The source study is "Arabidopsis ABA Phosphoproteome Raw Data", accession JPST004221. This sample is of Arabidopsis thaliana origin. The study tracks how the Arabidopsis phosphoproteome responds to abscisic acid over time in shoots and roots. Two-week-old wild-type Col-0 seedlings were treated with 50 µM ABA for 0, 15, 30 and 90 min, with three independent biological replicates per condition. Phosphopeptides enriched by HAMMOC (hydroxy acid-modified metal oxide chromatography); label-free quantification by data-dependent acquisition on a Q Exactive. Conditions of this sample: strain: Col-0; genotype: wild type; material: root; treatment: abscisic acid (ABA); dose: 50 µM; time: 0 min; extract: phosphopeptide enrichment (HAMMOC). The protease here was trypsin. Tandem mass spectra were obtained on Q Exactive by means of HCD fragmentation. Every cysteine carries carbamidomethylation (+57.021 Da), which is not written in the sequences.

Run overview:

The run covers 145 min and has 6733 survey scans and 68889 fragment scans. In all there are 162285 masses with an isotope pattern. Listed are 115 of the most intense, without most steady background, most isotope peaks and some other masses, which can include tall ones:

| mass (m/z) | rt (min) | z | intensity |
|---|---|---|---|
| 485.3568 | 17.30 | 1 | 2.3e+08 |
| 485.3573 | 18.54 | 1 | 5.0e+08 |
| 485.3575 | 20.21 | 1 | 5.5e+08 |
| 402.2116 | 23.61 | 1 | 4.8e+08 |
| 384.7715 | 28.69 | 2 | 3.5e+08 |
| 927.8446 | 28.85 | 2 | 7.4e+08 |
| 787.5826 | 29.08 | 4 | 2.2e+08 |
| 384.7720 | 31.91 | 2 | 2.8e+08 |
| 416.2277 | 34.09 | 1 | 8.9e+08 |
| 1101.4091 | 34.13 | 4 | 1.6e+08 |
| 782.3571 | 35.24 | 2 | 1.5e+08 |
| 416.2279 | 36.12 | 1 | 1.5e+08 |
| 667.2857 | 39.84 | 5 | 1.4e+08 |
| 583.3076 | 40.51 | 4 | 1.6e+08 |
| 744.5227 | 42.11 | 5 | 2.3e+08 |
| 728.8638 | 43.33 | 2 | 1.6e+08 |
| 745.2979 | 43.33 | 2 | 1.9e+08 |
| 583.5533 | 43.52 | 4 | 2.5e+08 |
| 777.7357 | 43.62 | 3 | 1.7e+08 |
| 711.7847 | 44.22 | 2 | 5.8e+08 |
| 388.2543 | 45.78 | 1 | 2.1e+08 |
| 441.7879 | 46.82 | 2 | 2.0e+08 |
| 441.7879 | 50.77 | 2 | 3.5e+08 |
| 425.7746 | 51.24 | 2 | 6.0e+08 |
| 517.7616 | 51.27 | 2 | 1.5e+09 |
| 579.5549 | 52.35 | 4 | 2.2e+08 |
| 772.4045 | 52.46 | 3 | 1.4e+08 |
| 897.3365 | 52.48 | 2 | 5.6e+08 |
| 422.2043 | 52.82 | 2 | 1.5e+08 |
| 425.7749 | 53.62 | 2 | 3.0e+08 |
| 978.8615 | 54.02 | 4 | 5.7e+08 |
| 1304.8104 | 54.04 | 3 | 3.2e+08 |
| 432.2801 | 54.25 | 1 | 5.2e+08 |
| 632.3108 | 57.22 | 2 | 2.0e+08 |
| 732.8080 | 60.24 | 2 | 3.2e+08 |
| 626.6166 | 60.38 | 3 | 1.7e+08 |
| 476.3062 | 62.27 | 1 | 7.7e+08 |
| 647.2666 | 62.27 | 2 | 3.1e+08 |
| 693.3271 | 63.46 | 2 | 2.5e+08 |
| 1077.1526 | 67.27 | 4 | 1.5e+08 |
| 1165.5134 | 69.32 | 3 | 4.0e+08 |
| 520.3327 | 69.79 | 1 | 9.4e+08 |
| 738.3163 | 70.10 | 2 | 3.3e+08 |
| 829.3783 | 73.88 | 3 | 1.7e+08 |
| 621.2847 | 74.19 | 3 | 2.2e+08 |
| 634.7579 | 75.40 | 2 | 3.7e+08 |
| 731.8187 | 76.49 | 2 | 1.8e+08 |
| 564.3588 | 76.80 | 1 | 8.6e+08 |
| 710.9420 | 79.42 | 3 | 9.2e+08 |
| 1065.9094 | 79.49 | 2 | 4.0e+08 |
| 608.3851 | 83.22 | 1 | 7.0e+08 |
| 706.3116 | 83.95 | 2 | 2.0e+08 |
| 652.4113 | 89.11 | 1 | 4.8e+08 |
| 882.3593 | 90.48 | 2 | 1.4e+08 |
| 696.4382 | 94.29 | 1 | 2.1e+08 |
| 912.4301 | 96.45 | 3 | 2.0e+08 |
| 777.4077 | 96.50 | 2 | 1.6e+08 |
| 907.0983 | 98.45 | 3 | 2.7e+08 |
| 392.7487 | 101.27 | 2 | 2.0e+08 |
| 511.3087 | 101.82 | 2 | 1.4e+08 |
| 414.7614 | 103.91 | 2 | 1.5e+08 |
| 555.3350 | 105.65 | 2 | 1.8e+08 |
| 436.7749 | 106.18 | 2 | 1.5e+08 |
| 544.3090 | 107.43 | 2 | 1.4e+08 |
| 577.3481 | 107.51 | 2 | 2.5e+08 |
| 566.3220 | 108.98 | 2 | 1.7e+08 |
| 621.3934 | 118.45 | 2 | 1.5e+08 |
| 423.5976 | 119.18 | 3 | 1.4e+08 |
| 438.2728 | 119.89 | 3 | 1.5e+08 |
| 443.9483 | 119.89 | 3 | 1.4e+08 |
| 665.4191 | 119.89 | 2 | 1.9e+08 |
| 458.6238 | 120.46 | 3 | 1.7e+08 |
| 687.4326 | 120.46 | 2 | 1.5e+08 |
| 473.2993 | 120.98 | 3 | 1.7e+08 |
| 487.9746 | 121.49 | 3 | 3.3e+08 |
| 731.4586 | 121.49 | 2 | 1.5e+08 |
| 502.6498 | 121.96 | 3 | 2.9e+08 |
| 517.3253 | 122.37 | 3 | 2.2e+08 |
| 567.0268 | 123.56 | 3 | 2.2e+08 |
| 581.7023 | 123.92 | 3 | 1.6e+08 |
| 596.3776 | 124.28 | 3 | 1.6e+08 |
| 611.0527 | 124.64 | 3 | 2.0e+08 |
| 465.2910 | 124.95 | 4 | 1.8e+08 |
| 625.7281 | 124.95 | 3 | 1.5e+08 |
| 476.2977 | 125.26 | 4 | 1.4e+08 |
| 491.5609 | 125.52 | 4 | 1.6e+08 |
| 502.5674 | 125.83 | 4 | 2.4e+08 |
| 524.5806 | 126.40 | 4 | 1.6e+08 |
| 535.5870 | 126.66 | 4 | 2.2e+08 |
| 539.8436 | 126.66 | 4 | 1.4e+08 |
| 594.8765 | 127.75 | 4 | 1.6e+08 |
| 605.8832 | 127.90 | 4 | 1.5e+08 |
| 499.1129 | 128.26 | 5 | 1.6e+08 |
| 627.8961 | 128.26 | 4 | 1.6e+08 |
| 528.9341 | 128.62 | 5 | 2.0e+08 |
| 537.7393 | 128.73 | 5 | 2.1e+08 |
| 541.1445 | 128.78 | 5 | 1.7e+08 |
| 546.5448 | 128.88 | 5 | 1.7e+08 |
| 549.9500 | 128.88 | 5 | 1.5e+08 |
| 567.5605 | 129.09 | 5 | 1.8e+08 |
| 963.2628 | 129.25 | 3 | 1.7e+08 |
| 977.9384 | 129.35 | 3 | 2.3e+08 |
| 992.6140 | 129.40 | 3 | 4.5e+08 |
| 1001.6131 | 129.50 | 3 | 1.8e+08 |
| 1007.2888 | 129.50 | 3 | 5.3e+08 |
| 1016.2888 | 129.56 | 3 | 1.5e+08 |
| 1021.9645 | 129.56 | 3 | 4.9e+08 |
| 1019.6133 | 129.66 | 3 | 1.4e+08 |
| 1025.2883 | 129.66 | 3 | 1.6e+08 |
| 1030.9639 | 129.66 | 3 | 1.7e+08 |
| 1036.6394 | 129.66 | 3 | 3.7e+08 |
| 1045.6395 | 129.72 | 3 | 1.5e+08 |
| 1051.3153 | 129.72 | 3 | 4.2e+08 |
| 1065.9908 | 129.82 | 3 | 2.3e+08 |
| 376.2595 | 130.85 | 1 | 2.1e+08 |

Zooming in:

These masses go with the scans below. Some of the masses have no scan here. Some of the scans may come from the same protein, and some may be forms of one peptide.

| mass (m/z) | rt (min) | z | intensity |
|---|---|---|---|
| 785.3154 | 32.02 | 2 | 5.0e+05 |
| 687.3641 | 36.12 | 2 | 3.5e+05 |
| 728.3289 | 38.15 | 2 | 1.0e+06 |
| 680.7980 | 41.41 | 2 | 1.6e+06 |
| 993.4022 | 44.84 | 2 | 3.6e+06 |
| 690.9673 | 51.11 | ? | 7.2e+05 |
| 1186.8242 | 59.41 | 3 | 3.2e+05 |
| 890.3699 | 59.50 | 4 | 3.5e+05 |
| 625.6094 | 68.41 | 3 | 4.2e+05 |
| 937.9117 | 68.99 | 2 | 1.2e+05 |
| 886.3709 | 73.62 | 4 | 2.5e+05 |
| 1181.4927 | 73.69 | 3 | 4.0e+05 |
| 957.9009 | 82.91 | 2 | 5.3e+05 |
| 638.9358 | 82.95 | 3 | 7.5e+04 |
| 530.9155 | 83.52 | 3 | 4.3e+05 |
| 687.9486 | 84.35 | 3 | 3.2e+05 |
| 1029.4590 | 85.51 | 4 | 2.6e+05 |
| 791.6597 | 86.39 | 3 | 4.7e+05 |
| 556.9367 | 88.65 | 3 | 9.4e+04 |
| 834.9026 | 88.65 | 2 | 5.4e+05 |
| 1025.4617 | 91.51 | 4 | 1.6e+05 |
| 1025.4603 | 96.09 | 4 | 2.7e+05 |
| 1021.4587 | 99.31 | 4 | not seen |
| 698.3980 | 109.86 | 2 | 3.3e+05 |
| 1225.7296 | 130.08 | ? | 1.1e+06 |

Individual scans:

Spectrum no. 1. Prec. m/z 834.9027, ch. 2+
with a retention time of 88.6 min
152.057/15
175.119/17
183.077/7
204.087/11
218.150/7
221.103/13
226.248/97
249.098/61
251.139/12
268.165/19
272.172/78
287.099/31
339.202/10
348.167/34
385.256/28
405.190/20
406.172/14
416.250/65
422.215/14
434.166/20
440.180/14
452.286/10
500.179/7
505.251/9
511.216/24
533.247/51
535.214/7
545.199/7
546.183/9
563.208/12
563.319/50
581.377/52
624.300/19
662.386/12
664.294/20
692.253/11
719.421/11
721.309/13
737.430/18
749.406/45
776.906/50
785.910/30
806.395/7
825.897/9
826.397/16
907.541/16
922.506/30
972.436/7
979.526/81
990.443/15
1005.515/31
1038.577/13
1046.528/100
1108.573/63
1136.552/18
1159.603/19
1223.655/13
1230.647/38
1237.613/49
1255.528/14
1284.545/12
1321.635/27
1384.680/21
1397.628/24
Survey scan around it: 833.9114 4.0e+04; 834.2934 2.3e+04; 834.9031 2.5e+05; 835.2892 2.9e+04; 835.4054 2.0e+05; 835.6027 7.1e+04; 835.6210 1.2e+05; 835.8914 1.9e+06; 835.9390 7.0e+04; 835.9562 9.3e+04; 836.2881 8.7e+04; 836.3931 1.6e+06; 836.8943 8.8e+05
Fragment assignments:
ion	m/z
y1	175.119
y2	272.172
y3	385.256
y5	581.377
y9	1005.515
y10	1136.552
y12	1321.635
b2	249.098
b3	348.167
b4	405.190
b5	533.247
b6	664.294
b7	721.309
b12	1284.545
b13	1397.628
y7-98	737.430
y9-98	907.541
y10-98	1038.577
y11-17^2+	624.300
y12-98	1223.655
b10-98	990.443
a2	221.103
a5	505.251
precursor-98^2+	785.910
precursor-18^2+	825.897
HVGQ internal	422.215
precursor-18^2+ isotope	826.397
Leading candidate: (-17.03)-QHVGQMGLSS(+79.97)PVLPR (fairly high, 85%) or (-17.03)-QHVGQMGLS(+79.97)SPVLPR (very low, 15%)
From: AT-hook motif nuclear-localized protein 10 (AHL10, O22812)

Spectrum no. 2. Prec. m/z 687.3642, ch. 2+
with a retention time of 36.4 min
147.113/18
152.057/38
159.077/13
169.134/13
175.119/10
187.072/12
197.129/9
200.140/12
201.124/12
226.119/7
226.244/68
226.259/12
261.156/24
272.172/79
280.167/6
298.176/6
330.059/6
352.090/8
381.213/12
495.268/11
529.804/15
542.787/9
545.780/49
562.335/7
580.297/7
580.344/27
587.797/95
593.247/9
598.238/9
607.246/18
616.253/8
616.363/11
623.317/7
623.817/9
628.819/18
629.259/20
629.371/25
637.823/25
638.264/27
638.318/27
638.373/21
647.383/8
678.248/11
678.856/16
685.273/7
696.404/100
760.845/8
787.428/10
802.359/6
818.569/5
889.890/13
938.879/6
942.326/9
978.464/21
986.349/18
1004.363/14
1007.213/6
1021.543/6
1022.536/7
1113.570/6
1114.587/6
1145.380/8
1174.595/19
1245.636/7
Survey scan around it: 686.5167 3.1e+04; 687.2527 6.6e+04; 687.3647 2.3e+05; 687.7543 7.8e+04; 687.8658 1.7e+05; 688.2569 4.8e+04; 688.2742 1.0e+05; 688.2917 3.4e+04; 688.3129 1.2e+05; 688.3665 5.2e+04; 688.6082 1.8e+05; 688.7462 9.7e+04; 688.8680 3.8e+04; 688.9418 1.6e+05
Fragment assignments:
ion	m/z
y1	147.113
y2	261.156
y6	696.404
y8	978.464
y10	1174.595
y10^2+	587.797
y11	1245.636
y11^2+	623.317
b2	200.140
b10	1113.570
b3-17	280.167
b6-98	580.344
precursor-98^2+	638.373
precursor-17^2+	678.856
PVT internal	298.176
y11^2+ isotope	623.817
Leading candidate: KAPVTT(+79.97)PPLQNK (medium, 75%) or KAPVT(+79.97)TPPLQNK (very low, 20%)
From: AT5g04600/T32M21_200 (T32M21_200, Q9LZ65)

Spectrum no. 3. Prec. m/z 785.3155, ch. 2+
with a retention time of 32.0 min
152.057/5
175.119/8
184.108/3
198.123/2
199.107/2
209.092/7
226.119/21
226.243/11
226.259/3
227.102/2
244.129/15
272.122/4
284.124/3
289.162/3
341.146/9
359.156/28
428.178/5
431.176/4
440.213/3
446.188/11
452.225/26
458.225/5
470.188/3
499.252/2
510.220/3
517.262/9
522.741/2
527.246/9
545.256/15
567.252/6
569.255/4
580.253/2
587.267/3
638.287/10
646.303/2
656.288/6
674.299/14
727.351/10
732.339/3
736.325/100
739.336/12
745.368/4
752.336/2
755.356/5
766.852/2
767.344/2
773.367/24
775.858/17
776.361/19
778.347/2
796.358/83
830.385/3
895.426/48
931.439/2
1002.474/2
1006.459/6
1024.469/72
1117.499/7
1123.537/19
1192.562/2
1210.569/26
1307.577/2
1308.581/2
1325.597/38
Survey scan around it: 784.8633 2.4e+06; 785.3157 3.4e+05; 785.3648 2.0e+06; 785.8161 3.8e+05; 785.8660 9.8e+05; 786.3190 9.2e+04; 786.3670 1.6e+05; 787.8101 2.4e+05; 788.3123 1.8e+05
Fragment assignments:
ion	m/z
y1	175.119
y7^2+	522.741
y8^2+	580.253
b3	244.129
b3-18	226.119
b5-98	428.178
precursor-98^2+	736.325
Leading candidate: GSVS(+79.97)DREEEYYR (low, 60%) or something unlisted (low, 40%)
From: U11/U12 small nuclear ribonucleoprotein 35 kDa protein (SNRNP35, Q8VY74), if the peptide is right
Probably co-isolated: DKDSVEVGTADYNR/2 at m/z 784.86, with y2 289.162, b3 359.156, b4 446.188, y3 452.225, b5 545.256, y4 567.252, y5 638.287, b6 674.299, y6 739.336, b7 773.367, y7 796.358, b8 830.385, y8 895.426, b9 931.439, b10 1002.474, y9 1024.469, b11 1117.499, y10 1123.537, y11 1210.569, y12 1325.597

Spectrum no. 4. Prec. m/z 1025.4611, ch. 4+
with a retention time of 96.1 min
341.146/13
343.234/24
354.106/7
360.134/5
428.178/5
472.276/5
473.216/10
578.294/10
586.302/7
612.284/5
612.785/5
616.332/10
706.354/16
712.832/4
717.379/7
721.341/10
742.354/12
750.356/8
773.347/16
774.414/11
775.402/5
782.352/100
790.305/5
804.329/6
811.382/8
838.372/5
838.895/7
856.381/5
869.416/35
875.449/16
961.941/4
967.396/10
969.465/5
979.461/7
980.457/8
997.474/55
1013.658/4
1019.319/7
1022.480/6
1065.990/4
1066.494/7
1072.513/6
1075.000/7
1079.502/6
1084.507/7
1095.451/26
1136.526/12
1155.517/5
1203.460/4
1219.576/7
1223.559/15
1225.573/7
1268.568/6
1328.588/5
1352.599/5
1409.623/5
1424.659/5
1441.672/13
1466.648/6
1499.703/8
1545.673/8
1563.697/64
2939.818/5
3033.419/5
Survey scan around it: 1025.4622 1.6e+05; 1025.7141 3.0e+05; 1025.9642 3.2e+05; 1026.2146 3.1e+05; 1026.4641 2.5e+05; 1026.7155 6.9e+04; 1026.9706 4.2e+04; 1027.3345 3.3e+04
Fragment assignments:
ion	m/z
y3	343.234
y4	472.276
y6	616.332
y7	717.379
y9	875.449
y10	1022.480
y11	1079.502
y12	1136.526
y13	1223.559
y13^2+	612.284
y14	1352.599
y15	1409.623
y16	1466.648
y17	1563.697
y17^2+	782.352
y18^2+	838.895
y22^2+	1075.000
b3	354.106
b7	804.329
b8	967.396
b9	1095.451
y17-64	1499.703
y17-18	1545.673
y17-64^2+	750.356
y17-18^2+	773.347
y22-18^2+	1065.990
y22-17^2+	1066.494
b6-98	578.294
b7-98	706.354
b8-98	869.416
b9-98	997.474
PGGE internal	341.146
NMN internal	360.134
PGGES internal	428.178
LNMN internal	473.216
PPQQYQ internal	742.354
y13^2+ isotope	612.785
Leading candidate: SVS(+79.97)PPQQYQPNSAGENSVLNMNLPGGESGGM(+15.99)TGTGSEPVK (medium, 65%) or S(+79.97)VSPPQQYQPNSAGENSVLNMNLPGGESGGM(+15.99)TGTGSEPVK (very low, 35%)
From: AT-hook motif nuclear-localized protein 10 (AHL10, O22812)

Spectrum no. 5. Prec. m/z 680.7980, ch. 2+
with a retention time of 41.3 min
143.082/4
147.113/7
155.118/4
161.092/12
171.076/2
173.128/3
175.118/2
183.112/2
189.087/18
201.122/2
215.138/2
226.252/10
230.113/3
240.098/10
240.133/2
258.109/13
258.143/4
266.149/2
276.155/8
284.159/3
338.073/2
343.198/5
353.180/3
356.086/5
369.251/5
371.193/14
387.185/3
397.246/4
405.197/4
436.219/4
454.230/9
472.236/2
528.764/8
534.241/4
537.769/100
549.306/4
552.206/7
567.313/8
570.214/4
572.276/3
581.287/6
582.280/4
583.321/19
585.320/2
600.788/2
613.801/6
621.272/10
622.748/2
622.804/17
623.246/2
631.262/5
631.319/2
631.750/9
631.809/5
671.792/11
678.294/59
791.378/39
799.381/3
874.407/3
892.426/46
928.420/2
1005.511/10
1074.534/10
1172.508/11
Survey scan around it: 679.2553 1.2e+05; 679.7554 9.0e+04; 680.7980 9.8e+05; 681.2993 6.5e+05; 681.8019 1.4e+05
Fragment assignments:
ion	m/z
y1	147.113
y2	276.155
y3	405.197
y4	534.241
y5	621.272
y6	678.294
y7	791.378
y8	892.426
y9	1005.511
y10	1172.508
b2	189.087
b3	356.086
b5	570.214
y2-18	258.143
y3-18	387.185
y8-18	874.407
y10-98	1074.534
y10-98^2+	537.769
y11-98^2+	581.287
b2-18	171.076
b3-98	258.109
b3-18	338.073
b4-98	371.193
b5-98	472.236
b5-18	552.206
b6-98	585.320
a2	161.092
precursor-98^2+	631.809
precursor-18^2+	671.792
LT internal	215.138
Leading candidate: TSS(+79.97)LTLGSEEEK (high, 99%)
From: G patch domain-containing protein TGH (TGH, Q8GXN9)

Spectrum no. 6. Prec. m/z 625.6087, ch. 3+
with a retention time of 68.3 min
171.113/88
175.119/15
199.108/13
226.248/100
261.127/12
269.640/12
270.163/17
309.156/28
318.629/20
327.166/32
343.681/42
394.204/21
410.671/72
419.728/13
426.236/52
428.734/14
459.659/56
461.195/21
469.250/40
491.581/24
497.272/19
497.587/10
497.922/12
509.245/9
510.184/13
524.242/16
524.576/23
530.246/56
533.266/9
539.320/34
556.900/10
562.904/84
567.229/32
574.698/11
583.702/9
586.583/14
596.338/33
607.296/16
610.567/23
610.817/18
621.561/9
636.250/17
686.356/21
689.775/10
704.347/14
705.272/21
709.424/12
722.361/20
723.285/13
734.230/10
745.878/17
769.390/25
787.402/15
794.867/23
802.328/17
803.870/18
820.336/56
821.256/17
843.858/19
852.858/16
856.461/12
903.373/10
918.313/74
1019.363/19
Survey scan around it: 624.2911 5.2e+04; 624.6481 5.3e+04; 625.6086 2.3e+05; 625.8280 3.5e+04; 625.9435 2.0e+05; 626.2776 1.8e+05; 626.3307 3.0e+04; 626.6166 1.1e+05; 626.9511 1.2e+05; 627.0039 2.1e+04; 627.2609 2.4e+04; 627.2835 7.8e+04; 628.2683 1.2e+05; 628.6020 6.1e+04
Fragment assignments:
ion	m/z
y1	175.119
y4	567.229
y5	734.230
y6	821.256
y7	918.313
y7^2+	459.659
y8	1019.363
y8^2+	510.184
y9^2+	583.702
y11^2+	689.775
y14^2+	852.858
b2	171.113
b5	497.272
b6	596.338
b7	709.424
b8	856.461
y4-98	469.250
y5-98	636.250
y5-98^2+	318.629
y6-98	723.285
y7-98	820.336
y7-98^2+	410.671
y8-98^2+	461.195
y9-18^2+	574.698
y14-98^2+	803.870
y14-18^2+	843.858
PT internal	199.108
LM(+15.99) internal	261.127
PTQ-18 internal	309.156
PTQ internal	327.166
PTQV internal	426.236
PTQVL internal	539.320
PTQVLM(+15.99) internal	686.356
Leading candidate: VAPTQVLM(+15.99)TPSS(+79.97)PQS(+79.97)R (high, 99%)
From: AT-hook motif nuclear-localized protein 10 (AHL10, O22812)

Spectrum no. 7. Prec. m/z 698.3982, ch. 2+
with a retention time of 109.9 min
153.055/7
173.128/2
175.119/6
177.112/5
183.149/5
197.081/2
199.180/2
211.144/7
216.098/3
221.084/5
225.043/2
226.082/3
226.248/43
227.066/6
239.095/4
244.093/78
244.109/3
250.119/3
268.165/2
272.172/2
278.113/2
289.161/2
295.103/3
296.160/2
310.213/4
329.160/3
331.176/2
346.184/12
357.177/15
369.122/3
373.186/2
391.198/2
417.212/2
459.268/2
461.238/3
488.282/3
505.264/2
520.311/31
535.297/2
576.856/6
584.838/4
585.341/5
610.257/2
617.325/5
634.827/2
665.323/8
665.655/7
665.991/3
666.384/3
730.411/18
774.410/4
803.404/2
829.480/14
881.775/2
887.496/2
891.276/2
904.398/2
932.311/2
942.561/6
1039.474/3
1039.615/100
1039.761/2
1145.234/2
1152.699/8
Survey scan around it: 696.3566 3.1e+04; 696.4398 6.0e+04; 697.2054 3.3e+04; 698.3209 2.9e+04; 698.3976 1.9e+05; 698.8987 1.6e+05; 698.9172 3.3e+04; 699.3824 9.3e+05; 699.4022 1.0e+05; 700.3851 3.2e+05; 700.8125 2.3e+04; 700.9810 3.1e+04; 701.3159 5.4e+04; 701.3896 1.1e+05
Fragment assignments:
ion	m/z
y1	175.119
y4	488.282
y5	617.325
y6	730.411
y7	829.480
y8	942.561
y9	1039.615
y9^2+	520.311
y10	1152.699
y10^2+	576.856
b2	244.093
b3	357.177
b6	666.384
b2-18	226.082
b2-17	227.066
a2	216.098
LP-28 internal	183.149
LP internal	211.144
PLV internal	310.213
Leading candidate: DQLPLVLEALER (high, 99%)
From: Delta-1-pyrroline-5-carboxylate dehydrogenase 12A1, mitochondrial (ALDH12A1, Q8VZC3)

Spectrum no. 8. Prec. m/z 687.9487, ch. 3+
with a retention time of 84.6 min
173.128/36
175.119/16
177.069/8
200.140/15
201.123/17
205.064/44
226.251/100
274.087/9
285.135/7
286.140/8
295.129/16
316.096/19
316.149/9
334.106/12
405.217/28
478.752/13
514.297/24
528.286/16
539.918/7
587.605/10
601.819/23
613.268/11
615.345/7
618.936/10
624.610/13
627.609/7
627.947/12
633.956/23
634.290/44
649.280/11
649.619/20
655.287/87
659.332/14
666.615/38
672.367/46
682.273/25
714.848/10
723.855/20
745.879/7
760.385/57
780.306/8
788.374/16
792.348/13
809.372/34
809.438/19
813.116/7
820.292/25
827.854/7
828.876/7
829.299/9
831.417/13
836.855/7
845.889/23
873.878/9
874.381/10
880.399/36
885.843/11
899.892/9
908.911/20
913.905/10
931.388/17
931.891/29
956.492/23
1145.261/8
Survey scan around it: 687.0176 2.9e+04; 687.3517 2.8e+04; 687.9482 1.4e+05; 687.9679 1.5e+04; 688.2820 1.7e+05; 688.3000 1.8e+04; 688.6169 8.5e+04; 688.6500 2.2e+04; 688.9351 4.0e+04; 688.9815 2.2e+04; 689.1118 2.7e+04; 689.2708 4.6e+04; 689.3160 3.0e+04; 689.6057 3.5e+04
Fragment assignments:
ion	m/z
y1	175.119
y4	514.297
y5	615.345
y6	672.367
y7^2+	405.217
y8	956.492
y8^2+	478.752
y9^2+	528.286
y10^2+	601.819
y11^2+	659.332
y12^2+	723.855
y13^2+	788.374
y14^2+	845.889
b2	205.064
y12-18^2+	714.848
y15-98^2+	880.399
y16-98^2+	908.911
b3-98	274.087
a2	177.069
precursor-98^3+	655.287
precursor-64^3+	666.615
precursor-17^3+	682.273
FH internal	285.135
Leading candidate: M(+15.99)GS(+79.97)DEEDFVFHGTPIER (high, 99%)
From: G patch domain-containing protein TGH (TGH, Q8GXN9)

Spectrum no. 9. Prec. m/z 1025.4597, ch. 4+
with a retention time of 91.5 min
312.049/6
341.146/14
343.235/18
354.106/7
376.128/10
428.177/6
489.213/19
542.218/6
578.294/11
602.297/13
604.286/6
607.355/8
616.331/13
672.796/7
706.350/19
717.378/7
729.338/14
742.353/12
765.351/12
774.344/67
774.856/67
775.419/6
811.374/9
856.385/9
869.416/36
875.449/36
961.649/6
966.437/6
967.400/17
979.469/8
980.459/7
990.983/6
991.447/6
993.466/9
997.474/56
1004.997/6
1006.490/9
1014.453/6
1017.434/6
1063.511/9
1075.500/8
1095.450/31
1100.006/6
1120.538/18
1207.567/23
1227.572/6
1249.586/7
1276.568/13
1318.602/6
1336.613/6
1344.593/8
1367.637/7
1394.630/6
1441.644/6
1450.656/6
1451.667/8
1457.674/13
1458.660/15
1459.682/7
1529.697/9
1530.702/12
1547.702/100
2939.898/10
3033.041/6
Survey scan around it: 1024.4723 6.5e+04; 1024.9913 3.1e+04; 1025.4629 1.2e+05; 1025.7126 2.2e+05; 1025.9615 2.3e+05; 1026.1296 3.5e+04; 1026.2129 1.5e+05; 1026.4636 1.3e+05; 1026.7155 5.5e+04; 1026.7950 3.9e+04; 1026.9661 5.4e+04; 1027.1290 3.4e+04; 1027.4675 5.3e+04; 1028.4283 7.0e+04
Fragment assignments:
ion	m/z
y3	343.235
y6	616.331
y7	717.378
y9	875.449
y10	1006.490
y11	1063.511
y12	1120.538
y13	1207.567
y13^2+	604.286
y14	1336.613
y16	1450.656
y17	1547.702
b3	354.106
b8	967.400
b9	1095.450
y14-18	1318.602
y17-18	1529.697
y17-18^2+	765.351
b6-98	578.294
b7-98	706.350
b8-98	869.416
b9-98	997.474
PGGE internal	341.146
NM(+15.99)N internal	376.128
PGGES internal	428.177
LNM(+15.99)N internal	489.213
PPQQYQ internal	742.353
y16 isotope	1451.667
y17-18 isotope	1530.702
Leading candidate: SVS(+79.97)PPQQYQPNSAGENSVLNM(+15.99)NLPGGESGGMTGTGSEPVK (low, 55%) or S(+79.97)VSPPQQYQPNSAGENSVLNM(+15.99)NLPGGESGGMTGTGSEPVK (very low, 30%)
From: AT-hook motif nuclear-localized protein 10 (AHL10, O22812)

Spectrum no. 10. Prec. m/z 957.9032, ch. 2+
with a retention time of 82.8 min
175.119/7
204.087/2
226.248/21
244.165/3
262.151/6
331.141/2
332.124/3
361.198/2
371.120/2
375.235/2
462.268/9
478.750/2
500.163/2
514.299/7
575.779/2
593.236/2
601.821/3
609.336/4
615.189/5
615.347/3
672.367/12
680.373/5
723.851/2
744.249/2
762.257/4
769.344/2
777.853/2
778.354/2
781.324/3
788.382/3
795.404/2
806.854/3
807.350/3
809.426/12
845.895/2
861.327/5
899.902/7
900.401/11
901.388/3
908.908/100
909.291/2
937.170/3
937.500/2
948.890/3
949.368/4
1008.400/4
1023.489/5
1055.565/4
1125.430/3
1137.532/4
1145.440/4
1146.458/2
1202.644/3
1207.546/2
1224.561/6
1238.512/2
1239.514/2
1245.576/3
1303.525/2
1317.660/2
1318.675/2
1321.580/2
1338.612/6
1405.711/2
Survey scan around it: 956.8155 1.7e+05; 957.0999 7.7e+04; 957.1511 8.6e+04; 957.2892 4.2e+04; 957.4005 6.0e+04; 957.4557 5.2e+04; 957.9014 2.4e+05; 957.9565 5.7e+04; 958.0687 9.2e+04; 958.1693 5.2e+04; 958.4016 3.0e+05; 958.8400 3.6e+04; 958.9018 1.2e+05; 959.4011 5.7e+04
Against scan 8, this peptide measures about 147.03 Da lighter. Recurring here: scan 8's y4, y5, y6, y8^2+, y10^2+, y12^2+, y13^2+ and y14^2+.
Fragment assignments:
ion	m/z
y1	175.119
y4	514.299
y5	615.347
y6	672.367
y7	809.426
y8^2+	478.750
y9	1055.565
y10	1202.644
y10^2+	601.821
y11	1317.660
y12^2+	723.851
y13^2+	788.382
y14^2+	845.895
b4-98	371.120
b5-98	500.163
b6-98	615.189
b7-98	762.257
b8-98	861.327
b9-98	1008.400
b12-98	1303.525
precursor-98^2+	908.908
precursor-18^2+	948.890
y11 isotope	1318.675
Leading candidate: GS(+79.97)DEEDFVFHGTPIER (high, 99%)
From: G patch domain-containing protein TGH (TGH, Q8GXN9)

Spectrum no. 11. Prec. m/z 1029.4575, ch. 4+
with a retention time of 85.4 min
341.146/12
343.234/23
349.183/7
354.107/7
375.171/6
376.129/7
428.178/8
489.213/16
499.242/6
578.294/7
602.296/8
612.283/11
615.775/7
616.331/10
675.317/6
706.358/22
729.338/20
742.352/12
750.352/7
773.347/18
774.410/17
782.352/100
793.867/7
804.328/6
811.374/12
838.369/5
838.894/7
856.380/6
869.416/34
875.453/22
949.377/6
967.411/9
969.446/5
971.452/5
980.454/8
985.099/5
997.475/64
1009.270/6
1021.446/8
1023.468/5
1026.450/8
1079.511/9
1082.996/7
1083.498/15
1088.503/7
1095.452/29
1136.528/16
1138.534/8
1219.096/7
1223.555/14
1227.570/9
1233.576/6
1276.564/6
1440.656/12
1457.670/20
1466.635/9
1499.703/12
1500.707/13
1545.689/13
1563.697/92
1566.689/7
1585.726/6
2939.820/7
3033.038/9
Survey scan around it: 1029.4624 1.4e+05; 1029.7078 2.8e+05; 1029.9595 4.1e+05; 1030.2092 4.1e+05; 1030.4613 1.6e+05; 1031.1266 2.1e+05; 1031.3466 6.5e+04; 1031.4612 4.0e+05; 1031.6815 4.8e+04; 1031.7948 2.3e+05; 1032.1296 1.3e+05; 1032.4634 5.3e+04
Fragment assignments:
ion	m/z
y3	343.234
y6	616.331
y9	875.453
y11	1079.511
y12	1136.528
y13	1223.555
y13^2+	612.283
y16	1466.635
y17	1563.697
y17^2+	782.352
y18^2+	838.894
y21^2+	1026.450
y22^2+	1082.996
b3	354.107
b7	804.328
b9	1095.452
y17-64	1499.703
y17-18	1545.689
y17-64^2+	750.352
y17-18^2+	773.347
b6-98	578.294
b7-98	706.358
b8-98	869.416
b8-18	949.377
b9-98	997.475
PGGE internal	341.146
LNM(+15.99) internal	375.171
NM(+15.99)N internal	376.129
PGGES internal	428.178
LNM(+15.99)N internal	489.213
PPQQYQ internal	742.352
y22^2+ isotope	1083.498
y17-64 isotope	1500.707
Leading candidate: SVS(+79.97)PPQQYQPNSAGENSVLNM(+15.99)NLPGGESGGM(+15.99)TGTGSEPVK (medium, 65%) or S(+79.97)VSPPQQYQPNSAGENSVLNM(+15.99)NLPGGESGGM(+15.99)TGTGSEPVK (very low, 25%)
From: AT-hook motif nuclear-localized protein 10 (AHL10, O22812)

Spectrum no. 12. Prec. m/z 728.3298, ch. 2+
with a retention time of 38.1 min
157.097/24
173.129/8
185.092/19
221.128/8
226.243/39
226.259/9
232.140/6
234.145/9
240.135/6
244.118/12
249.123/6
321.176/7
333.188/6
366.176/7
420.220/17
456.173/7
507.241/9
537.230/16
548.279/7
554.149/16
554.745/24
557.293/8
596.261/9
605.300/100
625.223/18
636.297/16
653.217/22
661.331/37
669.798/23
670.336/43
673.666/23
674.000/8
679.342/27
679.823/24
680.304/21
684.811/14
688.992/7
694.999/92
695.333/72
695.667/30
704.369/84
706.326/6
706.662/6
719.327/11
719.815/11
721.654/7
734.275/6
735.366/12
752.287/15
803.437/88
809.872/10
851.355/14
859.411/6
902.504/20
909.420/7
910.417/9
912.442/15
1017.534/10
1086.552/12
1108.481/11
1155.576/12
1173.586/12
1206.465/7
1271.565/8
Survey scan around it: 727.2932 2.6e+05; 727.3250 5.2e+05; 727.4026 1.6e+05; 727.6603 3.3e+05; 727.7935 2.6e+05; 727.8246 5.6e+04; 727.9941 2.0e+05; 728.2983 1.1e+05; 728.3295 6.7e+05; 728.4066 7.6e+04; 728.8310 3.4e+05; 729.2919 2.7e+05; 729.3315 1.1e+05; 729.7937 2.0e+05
Fragment assignments:
ion	m/z
y2	232.140
y3	333.188
y4	420.220
y5	548.279
y6	605.300
y7	704.369
y8	803.437
y9	902.504
y10	1017.534
y12	1271.565
y13^2+	684.811
b2	185.092
b5	554.149
b6	653.217
b7	752.287
b8	851.355
y11-98	1086.552
y12-98	1173.586
b5-98	456.173
b7-18	734.275
a2	157.097
a6	625.223
precursor-98^2+	679.342
precursor-18^2+	719.327
precursor-17^2+	719.815
Leading candidate: SPSS(+79.97)DVVVGQSTGR (fairly high, 95%) or SPS(+79.97)SDVVVGQSTGR (very low, 5%)
From: BED-type domain-containing protein (At3g22220, A0A384LBN2)

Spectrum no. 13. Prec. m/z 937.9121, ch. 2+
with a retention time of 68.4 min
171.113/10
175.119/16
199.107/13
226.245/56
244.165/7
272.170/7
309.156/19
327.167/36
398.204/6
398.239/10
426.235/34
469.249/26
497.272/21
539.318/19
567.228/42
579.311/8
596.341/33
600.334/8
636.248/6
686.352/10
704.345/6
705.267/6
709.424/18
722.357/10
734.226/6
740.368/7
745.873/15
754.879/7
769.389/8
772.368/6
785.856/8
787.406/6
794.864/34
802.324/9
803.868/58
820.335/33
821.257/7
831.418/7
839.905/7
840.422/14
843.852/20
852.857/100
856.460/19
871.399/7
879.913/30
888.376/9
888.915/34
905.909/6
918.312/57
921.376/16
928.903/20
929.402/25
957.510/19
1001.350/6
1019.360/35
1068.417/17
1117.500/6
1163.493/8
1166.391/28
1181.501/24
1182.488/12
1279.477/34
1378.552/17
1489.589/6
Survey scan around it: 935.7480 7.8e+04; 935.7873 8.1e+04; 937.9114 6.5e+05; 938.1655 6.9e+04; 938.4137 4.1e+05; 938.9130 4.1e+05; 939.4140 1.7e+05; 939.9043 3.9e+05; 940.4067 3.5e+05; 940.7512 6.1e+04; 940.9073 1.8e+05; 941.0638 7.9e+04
The same neutral mass as scan 6, at another charge and at about the same time. Recurring here: that scan's b8, y1, y4, y5, y6, y7, y8 and y14^2+.
Fragment assignments:
ion	m/z
y1	175.119
y4	567.228
y5	734.226
y6	821.257
y7	918.312
y8	1019.360
y9	1166.391
y10	1279.477
y11	1378.552
y14^2+	852.857
y15^2+	888.376
b2	171.113
b5	497.272
b6	596.341
b7	709.424
b8	856.460
b9	957.510
y4-98	469.249
y5-98	636.248
y7-98	820.335
y8-98	921.376
y8-18	1001.350
y9-98	1068.417
y10-98	1181.501
y12-17	1489.589
y14-98^2+	803.868
y14-18^2+	843.852
b6-17	579.311
precursor-98^2+	888.915
precursor-64^2+	905.909
precursor-18^2+	928.903
precursor-17^2+	929.402
PT internal	199.107
PTQ-18 internal	309.156
PTQ internal	327.167
APTQ internal	398.204
PTQV internal	426.235
PTQVL internal	539.318
PTQVLM(+15.99) internal	686.352
Leading candidate: VAPTQVLM(+15.99)TPSS(+79.97)PQS(+79.97)R (high, 99%)
From: AT-hook motif nuclear-localized protein 10 (AHL10, O22812)

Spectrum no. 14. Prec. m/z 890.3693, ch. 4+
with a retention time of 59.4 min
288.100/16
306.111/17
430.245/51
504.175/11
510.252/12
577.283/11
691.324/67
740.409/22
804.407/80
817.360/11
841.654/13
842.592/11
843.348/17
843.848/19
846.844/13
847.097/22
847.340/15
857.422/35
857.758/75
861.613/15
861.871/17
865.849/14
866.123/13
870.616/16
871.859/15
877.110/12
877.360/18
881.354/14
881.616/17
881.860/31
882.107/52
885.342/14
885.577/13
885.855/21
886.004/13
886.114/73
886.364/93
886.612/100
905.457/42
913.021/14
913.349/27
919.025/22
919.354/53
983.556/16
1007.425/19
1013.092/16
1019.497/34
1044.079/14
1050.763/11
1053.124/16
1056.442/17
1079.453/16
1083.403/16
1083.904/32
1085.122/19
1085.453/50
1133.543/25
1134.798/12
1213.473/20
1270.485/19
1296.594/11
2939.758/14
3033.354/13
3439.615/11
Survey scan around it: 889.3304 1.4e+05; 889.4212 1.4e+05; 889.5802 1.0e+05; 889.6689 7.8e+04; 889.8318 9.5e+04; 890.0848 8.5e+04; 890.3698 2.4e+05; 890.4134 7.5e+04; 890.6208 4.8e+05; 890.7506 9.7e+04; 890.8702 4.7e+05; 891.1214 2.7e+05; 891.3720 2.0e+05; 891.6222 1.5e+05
Fragment assignments:
ion	m/z
y3	430.245
y4	577.283
y5	691.324
y6	804.407
y7	905.457
y8	1019.497
y8^2+	510.252
y9	1133.543
y10	1296.594
y28^3+	1013.092
y30^3+	1085.122
b3	306.111
b22^2+	1083.403
b24^2+	1213.473
b25^2+	1270.485
b26^3+	885.342
b27^3+	919.025
y6-64	740.409
b3-18	288.100
b5-18	504.175
precursor-18^4+	885.855
precursor-17^4+	886.114
precursor-17^4+ isotope	886.364
precursor-17^4+ 2nd isotope	886.612
b27^3+ isotope	919.354
b22^2+ isotope	1083.904
y30^3+ isotope	1085.453
Leading candidate: GTM(+15.99)SESSCGGGHGS(+79.97)PIHQSTGGPYNNTINM(+15.99)PWK (low, 55%) or GTM(+15.99)SESS(+79.97)CGGGHGSPIHQSTGGPYNNTINM(+15.99)PWK (very low, 10%) or GTM(+15.99)SES(+79.97)SCGGGHGSPIHQSTGGPYNNTINM(+15.99)PWK (very low, 10%) or GTM(+15.99)SESSCGGGHGSPIHQS(+79.97)TGGPYNNTINM(+15.99)PWK (very low, 5%) or something unlisted (very low, 20%)
From: AT-hook motif nuclear-localized protein 10 (AHL10, O22812), if the peptide is right

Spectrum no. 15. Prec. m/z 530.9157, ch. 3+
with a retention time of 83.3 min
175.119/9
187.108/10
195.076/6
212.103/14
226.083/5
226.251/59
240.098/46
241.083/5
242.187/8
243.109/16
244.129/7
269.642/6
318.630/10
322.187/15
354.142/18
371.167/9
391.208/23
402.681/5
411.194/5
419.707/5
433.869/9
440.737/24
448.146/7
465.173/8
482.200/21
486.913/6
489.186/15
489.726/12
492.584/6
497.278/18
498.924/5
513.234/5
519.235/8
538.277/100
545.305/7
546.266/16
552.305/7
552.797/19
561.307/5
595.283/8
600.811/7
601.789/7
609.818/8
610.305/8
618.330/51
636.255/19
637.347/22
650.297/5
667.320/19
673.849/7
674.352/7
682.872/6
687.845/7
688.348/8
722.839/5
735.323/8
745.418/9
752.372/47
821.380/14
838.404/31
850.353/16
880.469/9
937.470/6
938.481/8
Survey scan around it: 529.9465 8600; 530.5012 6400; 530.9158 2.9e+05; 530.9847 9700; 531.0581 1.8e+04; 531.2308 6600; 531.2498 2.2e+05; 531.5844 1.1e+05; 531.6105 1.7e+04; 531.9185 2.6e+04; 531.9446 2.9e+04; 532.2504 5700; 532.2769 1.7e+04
Fragment assignments:
ion	m/z
y1	175.119
y2	322.187
y3	489.186
y4	636.255
y4^2+	318.630
y5	735.323
y6	850.353
y7^2+	489.726
y8^2+	546.266
y10^2+	667.320
y3-98	391.208
y4-98	538.277
y4-98^2+	269.642
y5-98	637.347
y6-98	752.372
y7-98	880.469
y7-98^2+	440.737
y8-98^2+	497.278
y9-98^2+	561.307
y9-17^2+	601.789
y10-98^2+	618.330
y11-17^2+	722.839
b2-18	240.098
b2-17	241.083
b3-18	354.142
b4-18	482.200
b5-18	595.283
b7-18	838.404
b7-18^2+	419.707
b8-18	937.470
LK internal	242.187
QN internal	243.109
KD internal	244.129
QNQ internal	371.167
Leading candidate: EQNQLKDVFS(+79.97)FR (high, 99%)
From: Protein PSK SIMULATOR 3 (PSI3, P0DO24)

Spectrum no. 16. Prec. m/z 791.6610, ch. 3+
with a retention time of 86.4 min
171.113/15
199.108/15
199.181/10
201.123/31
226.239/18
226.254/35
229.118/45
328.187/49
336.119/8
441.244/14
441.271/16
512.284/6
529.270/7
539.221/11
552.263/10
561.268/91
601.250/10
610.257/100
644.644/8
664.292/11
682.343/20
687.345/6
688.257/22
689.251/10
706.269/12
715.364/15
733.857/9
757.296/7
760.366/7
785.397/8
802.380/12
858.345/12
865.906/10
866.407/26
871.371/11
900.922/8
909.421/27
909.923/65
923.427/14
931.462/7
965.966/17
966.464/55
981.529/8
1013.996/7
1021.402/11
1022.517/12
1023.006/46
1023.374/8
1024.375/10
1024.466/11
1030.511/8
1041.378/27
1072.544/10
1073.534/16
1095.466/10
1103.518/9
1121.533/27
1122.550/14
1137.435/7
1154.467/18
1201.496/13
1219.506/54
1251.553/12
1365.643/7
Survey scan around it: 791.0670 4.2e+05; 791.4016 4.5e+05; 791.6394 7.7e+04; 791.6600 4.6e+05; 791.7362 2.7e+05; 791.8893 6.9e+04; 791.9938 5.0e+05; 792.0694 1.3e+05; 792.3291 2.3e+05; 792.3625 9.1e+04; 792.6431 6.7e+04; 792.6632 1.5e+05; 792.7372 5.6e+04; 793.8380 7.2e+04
Fragment assignments:
ion	m/z
y4	539.221
y5	610.257
y6	757.296
y7	858.345
y8	1021.402
y10	1219.506
b6	706.269
b9	1041.378
b10	1154.467
y4-98	441.244
y5-98	512.284
y7-98	760.366
y8-98	923.427
y9-98	1024.466
y10-98	1121.533
y10-18	1201.496
y10-98^2+	561.268
y10-18^2+	601.250
b6-18	688.257
b9-18	1023.374
b10-17	1137.435
YDG internal	336.119
b9-18 isotope	1024.375
Leading candidate: EAEDNFYDGIPTYTM(+15.99)APS(+79.97)QK (fairly high, 90%)
From: Protein PSK SIMULATOR 3 (PSI3, P0DO24)
Probably co-isolated: DLVLLSGAHTIGVSHCSSFTNR/3 at m/z 791.07, with b2 229.118, b3 328.187, b4 441.271, y7 871.371, y9 1095.466, y11 1251.553

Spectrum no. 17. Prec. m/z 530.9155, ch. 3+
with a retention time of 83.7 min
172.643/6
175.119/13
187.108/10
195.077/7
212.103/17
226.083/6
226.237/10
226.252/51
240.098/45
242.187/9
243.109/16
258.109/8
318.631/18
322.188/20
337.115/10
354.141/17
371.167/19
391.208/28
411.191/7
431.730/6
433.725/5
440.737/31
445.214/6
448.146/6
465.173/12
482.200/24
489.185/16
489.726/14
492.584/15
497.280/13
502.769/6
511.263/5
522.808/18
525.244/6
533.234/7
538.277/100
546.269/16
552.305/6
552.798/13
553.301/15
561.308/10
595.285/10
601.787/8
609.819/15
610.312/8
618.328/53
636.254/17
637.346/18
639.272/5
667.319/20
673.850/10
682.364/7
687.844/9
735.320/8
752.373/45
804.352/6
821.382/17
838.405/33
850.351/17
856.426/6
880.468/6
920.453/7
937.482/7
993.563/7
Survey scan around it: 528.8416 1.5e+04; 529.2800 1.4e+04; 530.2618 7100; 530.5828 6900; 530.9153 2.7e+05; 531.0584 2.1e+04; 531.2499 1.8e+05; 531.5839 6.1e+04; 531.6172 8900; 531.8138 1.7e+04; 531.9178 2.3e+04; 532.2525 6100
Same precursor as scan 15 and at about the same time. The peaks in common include scan 15's y3, y4, y4^2+, y5, y6, y7^2+, y8^2+ and y10^2+.
Fragment assignments:
ion	m/z
y1	175.119
y2	322.188
y3	489.185
y4	636.254
y4^2+	318.631
y5	735.320
y6	850.351
y7^2+	489.726
y8^2+	546.269
y10^2+	667.319
y10^3+	445.214
b2	258.109
y3-98	391.208
y4-98	538.277
y5-98	637.346
y6-98	752.373
y7-98	880.468
y7-98^2+	440.737
y8-98^2+	497.280
y9-98^2+	561.308
y9-17^2+	601.787
y10-98^2+	618.328
y11-98^2+	682.364
b2-18	240.098
b3-18	354.141
b4-18	482.200
b5-18	595.285
b7-18	838.405
b8-18	937.482
precursor-17^3+	525.244
LK internal	242.187
QN internal	243.109
QNQ internal	371.167
Leading candidate: EQNQLKDVFS(+79.97)FR (high, 99%)
From: Protein PSK SIMULATOR 3 (PSI3, P0DO24)

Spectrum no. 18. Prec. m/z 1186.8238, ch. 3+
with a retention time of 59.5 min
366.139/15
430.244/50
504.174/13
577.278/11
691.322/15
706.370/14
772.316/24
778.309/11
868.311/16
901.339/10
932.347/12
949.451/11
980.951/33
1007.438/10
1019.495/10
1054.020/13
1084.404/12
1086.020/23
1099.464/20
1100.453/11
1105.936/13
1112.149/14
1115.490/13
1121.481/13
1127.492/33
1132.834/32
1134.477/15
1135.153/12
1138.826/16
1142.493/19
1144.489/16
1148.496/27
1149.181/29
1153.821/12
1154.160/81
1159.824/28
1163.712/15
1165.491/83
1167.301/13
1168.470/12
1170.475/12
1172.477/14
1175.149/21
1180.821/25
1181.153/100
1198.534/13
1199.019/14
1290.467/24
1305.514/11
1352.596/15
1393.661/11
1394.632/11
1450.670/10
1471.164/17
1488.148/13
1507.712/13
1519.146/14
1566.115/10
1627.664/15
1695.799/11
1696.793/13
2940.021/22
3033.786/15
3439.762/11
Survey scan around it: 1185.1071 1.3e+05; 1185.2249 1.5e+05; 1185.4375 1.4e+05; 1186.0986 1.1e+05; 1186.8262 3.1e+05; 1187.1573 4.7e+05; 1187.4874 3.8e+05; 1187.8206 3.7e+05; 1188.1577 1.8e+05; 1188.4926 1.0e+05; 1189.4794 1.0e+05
Fragment assignments:
ion	m/z
y3	430.244
y4	577.278
y5	691.322
y8	1019.495
y11	1393.661
y12	1450.670
y13	1507.712
y15	1695.799
y17^2+	980.951
y19^2+	1086.020
y28^2+	1519.146
b17^2+	868.311
b18^2+	932.347
y19-64^2+	1054.020
b5-18	504.174
b14-98	1290.467
precursor-98^3+	1154.160
precursor-64^3+	1165.491
precursor-18^3+	1180.821
precursor-17^3+	1181.153
y15 isotope	1696.793
Leading candidate: GTM(+15.99)SESSCGGGHGS(+79.97)PIHQSTGGPYNNTINM(+15.99)PWK (medium, 65%) or GTM(+15.99)SESS(+79.97)CGGGHGSPIHQSTGGPYNNTINM(+15.99)PWK (very low, 10%) or GTM(+15.99)SES(+79.97)SCGGGHGSPIHQSTGGPYNNTINM(+15.99)PWK (very low, 5%) or something unlisted (very low, 20%)
From: AT-hook motif nuclear-localized protein 10 (AHL10, O22812)

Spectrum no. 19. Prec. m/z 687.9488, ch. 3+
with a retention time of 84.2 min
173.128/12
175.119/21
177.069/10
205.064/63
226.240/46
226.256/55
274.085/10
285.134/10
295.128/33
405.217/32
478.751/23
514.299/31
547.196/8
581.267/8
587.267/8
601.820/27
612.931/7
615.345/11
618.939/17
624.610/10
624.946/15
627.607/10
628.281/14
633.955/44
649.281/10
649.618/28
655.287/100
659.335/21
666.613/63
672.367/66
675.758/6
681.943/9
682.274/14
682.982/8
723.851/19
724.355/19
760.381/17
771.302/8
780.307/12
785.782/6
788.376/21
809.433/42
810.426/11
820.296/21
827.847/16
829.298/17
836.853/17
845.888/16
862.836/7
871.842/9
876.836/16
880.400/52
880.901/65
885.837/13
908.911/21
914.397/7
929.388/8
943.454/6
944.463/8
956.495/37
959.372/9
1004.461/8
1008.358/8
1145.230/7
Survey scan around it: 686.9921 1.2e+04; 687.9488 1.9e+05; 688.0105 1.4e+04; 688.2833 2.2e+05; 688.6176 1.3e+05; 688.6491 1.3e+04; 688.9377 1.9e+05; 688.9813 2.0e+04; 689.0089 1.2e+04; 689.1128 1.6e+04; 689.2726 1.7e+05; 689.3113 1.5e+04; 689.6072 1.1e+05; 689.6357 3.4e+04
Same precursor as scan 8 and at about the same time. The peaks in common include that scan's y7^2+, y8, y8^2+, y10^2+, y11^2+, y12^2+, y13^2+ and y14^2+.
Fragment assignments:
ion	m/z
y1	175.119
y4	514.299
y5	615.345
y6	672.367
y7	809.433
y7^2+	405.217
y8	956.495
y8^2+	478.751
y10^2+	601.820
y11^2+	659.335
y12^2+	723.851
y13^2+	788.376
y14^2+	845.888
y15^2+	929.388
b2	205.064
y15-98^2+	880.400
y16-98^2+	908.911
b3-98	274.085
b9-98	1008.358
a2	177.069
precursor-98^3+	655.287
precursor-64^3+	666.613
precursor-18^3+	681.943
precursor-17^3+	682.274
FH internal	285.134
y12^2+ isotope	724.355
y15-98^2+ isotope	880.901
Leading candidate: M(+15.99)GS(+79.97)DEEDFVFHGTPIER (high, 99%)
From: G patch domain-containing protein TGH (TGH, Q8GXN9)

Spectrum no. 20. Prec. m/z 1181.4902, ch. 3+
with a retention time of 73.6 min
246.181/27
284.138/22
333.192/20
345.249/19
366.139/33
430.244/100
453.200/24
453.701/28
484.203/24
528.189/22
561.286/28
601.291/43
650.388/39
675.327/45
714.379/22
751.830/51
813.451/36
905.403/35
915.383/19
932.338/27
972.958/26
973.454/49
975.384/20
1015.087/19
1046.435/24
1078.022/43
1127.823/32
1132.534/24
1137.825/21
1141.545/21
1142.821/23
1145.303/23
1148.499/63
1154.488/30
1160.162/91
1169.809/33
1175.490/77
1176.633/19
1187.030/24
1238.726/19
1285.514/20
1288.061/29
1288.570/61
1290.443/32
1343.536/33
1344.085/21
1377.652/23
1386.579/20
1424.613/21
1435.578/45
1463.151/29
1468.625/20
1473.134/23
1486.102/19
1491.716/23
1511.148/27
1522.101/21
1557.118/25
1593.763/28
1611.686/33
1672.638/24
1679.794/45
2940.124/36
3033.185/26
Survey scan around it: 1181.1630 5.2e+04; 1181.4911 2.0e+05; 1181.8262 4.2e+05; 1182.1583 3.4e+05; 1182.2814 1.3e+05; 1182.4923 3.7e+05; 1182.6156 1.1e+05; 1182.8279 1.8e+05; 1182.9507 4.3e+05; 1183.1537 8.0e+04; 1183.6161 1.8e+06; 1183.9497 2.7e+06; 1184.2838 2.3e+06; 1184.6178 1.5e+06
Fragment assignments:
ion	m/z
y2	333.192
y3	430.244
y4	561.286
y5	675.327
y11	1377.652
y13	1491.716
y15	1679.794
y17^2+	972.958
y19^2+	1078.022
y25^2+	1344.085
y28^2+	1511.148
b18^2+	932.338
b30^2+	1557.118
b14-98	1290.443
precursor-64^3+	1160.162
precursor-18^3+	1175.490
y17^2+ isotope	973.454
Leading candidate: GTM(+15.99)SESSCGGGHGS(+79.97)PIHQSTGGPYNNTINMPWK (medium, 75%) or GTM(+15.99)SESS(+79.97)CGGGHGSPIHQSTGGPYNNTINMPWK (very low, 5%) or something unlisted (very low, 20%)
From: AT-hook motif nuclear-localized protein 10 (AHL10, O22812), if the peptide is right

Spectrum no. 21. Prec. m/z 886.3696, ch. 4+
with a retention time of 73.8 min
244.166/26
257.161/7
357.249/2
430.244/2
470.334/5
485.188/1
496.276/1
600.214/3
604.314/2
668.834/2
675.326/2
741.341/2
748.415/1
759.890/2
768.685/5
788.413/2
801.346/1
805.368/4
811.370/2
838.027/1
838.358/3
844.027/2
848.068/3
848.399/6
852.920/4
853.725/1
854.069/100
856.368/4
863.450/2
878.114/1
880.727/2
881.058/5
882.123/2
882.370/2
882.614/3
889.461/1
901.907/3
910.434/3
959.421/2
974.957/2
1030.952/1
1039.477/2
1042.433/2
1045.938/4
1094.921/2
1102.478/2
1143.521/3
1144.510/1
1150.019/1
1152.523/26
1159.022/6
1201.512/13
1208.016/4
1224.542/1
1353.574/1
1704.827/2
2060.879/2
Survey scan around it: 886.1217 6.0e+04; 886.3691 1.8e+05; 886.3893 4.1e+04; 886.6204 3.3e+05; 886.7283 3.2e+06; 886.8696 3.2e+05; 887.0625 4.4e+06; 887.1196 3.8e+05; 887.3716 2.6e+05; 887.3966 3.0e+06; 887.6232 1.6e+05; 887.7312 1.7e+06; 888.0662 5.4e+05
Fragment assignments:
ion	m/z
y3	430.244
y5	675.326
y6	788.413
y7	889.461
y20-18^2+	1152.523
precursor-17^4+	882.123
precursor-17^4+ isotope	882.370
precursor-17^4+ 2nd isotope	882.614
Leading candidate: GTM(+15.99)SESSCGGGHGS(+79.97)PIHQSTGGPYNNTINMPWK (very low, 25%) or GTM(+15.99)SESSCGGGHGSPIHQS(+79.97)TGGPYNNTINMPWK (very low, 5%) or GTM(+15.99)S(+79.97)ESSCGGGHGSPIHQSTGGPYNNTINMPWK (very low, 5%) or GTM(+15.99)SESSCGGGHGSPIHQSTGGPY(+79.97)NNTINMPWK (very low, 5%) or something unlisted (low, 60%)
From: AT-hook motif nuclear-localized protein 10 (AHL10, O22812), if the peptide is right

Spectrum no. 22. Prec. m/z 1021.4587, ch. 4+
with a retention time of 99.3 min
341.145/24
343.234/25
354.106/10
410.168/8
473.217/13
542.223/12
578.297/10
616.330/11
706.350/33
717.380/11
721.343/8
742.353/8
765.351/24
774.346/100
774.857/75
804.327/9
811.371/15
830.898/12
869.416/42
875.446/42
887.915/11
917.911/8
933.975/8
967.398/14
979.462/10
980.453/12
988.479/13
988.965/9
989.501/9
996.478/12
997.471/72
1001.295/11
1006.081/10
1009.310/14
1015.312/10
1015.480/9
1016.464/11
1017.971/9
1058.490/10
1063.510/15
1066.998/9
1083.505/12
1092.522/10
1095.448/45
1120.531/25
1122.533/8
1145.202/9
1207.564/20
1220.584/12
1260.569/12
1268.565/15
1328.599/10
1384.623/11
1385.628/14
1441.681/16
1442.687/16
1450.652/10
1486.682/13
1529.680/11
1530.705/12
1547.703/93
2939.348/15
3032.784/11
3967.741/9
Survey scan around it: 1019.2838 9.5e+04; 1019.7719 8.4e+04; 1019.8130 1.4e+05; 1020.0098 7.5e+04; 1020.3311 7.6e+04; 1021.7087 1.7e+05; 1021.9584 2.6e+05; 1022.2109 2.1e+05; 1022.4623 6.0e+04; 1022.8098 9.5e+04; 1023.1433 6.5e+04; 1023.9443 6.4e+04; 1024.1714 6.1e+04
Fragment assignments:
ion	m/z
y3	343.234
y6	616.330
y7	717.380
y9	875.446
y11	1063.510
y12	1120.531
y13	1207.564
y16	1450.652
y17	1547.703
y17^2+	774.346
y18^2+	830.898
y19^2+	887.915
y22^2+	1066.998
b3	354.106
b7	804.327
b8	967.398
b9	1095.448
y10-18	988.479
y17-18	1529.680
y17-18^2+	765.351
y22-17^2+	1058.490
b6-98	578.297
b7-98	706.350
b8-98	869.416
b9-98	997.471
PGGE internal	341.145
LNMN internal	473.217
PPQQYQ internal	742.353
Leading candidate: SVS(+79.97)PPQQYQPNSAGENSVLNMNLPGGESGGMTGTGSEPVK (low, 60%) or S(+79.97)VSPPQQYQPNSAGENSVLNMNLPGGESGGMTGTGSEPVK (very low, 30%)
From: AT-hook motif nuclear-localized protein 10 (AHL10, O22812)

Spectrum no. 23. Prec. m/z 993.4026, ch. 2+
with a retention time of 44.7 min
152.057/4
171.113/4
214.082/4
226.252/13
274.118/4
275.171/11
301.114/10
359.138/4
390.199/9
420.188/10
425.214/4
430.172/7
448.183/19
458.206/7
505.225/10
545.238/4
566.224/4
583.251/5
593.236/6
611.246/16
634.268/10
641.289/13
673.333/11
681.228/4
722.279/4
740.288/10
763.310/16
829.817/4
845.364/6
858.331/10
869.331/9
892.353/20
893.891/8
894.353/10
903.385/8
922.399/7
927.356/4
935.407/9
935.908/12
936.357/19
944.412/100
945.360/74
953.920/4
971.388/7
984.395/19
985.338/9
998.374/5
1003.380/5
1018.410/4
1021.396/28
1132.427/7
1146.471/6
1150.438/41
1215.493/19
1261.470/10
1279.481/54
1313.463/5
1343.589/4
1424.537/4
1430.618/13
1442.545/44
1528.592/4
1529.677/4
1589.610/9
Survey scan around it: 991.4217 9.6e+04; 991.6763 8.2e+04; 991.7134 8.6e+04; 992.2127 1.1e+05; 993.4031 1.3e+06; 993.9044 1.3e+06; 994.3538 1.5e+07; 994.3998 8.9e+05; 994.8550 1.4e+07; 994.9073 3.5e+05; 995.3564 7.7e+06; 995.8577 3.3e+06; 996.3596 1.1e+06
Fragment assignments:
ion	m/z
y3	425.214
y5	641.289
y7	903.385
y8	1018.410
y9	1146.471
y10	1313.463
y12	1528.592
y14^2+	894.353
b3	359.138
b4	458.206
b5	545.238
b6	673.333
y10-98	1215.493
y11-98	1343.589
y11-17	1424.537
y12-98	1430.618
y13-98	1529.677
y14-98^2+	845.364
y15-98^2+	893.891
a2	171.113
precursor-98^2+	944.412
precursor-18^2+	984.395
Leading candidate: TPCVSKS(+79.97)QDFDSEYSR (high, 99%)
From: Protein PSK SIMULATOR 3 (PSI3, P0DO24)

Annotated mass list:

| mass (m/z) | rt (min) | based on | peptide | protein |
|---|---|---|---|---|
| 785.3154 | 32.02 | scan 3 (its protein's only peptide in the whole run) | GSVS(+79.97)DREEEYYR (uncertain) | SNRNP35, if the peptide is right (rests on one peptide) |
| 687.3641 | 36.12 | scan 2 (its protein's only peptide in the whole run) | KAPVTT(+79.97)PPLQNK (site uncertain) | AT5g04600/T32M21_200 (Q9LZ65) (rests on one peptide) |
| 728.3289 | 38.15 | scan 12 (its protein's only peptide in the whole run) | SPSS(+79.97)DVVVGQSTGR (site uncertain) | BED-type domain-containing protein (A0A384LBN2) (rests on one peptide) |
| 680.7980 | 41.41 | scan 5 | TSS(+79.97)LTLGSEEEK | TGH |
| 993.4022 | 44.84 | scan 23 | TPCVSKS(+79.97)QDFDSEYSR | PSI3 |
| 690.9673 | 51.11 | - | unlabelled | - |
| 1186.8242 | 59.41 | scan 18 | GTM(+15.99)SESSCGGGHGS(+79.97)PIHQSTGGPYNNTINM(+15.99)PWK (site uncertain) | AHL10 |
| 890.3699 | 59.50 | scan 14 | GTM(+15.99)SESSCGGGHGS(+79.97)PIHQSTGGPYNNTINM(+15.99)PWK (uncertain) | AHL10, if the peptide is right |
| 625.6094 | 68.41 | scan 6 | VAPTQVLM(+15.99)TPSS(+79.97)PQS(+79.97)R | AHL10 |
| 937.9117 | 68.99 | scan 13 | VAPTQVLM(+15.99)TPSS(+79.97)PQS(+79.97)R | AHL10 |
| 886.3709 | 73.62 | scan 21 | GTM(+15.99)SESSCGGGHGS(+79.97)PIHQSTGGPYNNTINMPWK (only a guess) | AHL10, if the peptide is right |
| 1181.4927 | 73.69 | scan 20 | GTM(+15.99)SESSCGGGHGS(+79.97)PIHQSTGGPYNNTINMPWK (uncertain) | AHL10, if the peptide is right |
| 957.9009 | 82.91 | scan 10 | GS(+79.97)DEEDFVFHGTPIER | TGH |
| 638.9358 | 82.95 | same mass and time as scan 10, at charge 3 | GS(+79.97)DEEDFVFHGTPIER | TGH |
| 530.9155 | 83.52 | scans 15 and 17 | EQNQLKDVFS(+79.97)FR | PSI3 |
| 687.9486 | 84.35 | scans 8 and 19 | M(+15.99)GS(+79.97)DEEDFVFHGTPIER | TGH |
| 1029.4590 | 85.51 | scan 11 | SVS(+79.97)PPQQYQPNSAGENSVLNM(+15.99)NLPGGESGGM(+15.99)TGTGSEPVK (site uncertain) | AHL10 |
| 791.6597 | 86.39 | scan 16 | EAEDNFYDGIPTYTM(+15.99)APS(+79.97)QK | PSI3 |
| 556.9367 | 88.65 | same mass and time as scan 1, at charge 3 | (-17.03)-QHVGQMGLSS(+79.97)PVLPR (site uncertain) | AHL10 |
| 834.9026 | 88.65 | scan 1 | (-17.03)-QHVGQMGLSS(+79.97)PVLPR (site uncertain) | AHL10 |
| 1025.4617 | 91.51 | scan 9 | SVS(+79.97)PPQQYQPNSAGENSVLNM(+15.99)NLPGGESGGMTGTGSEPVK (site uncertain) | AHL10 |
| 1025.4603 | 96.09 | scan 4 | SVS(+79.97)PPQQYQPNSAGENSVLNMNLPGGESGGM(+15.99)TGTGSEPVK (site uncertain) | AHL10 |
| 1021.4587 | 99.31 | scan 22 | SVS(+79.97)PPQQYQPNSAGENSVLNMNLPGGESGGMTGTGSEPVK (site uncertain) | AHL10 |
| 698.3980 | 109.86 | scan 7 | DQLPLVLEALER | ALDH12A1 |
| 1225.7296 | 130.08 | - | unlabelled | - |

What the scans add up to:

- Scans 1, 4, 6, 9, 11, 13, 18 and 22: 4 peptides of AT-hook motif nuclear-localized protein 10 (AHL10, O22812). These scans cover residues 58-97 and 288-351 of its 351 residues. Scans 14, 20 and 21 may belong here too.
- Scans 5, 8, 10 and 19: 3 peptides of G patch domain-containing protein TGH (TGH, Q8GXN9). These scans cover residues 1-17 and 808-819 of its 930 residues.
- Scans 15, 16, 17 and 23: 3 peptides of Protein PSK SIMULATOR 3 (PSI3, P0DO24). These scans cover residues 57-68, 71-90 and 566-581 of its 649 residues.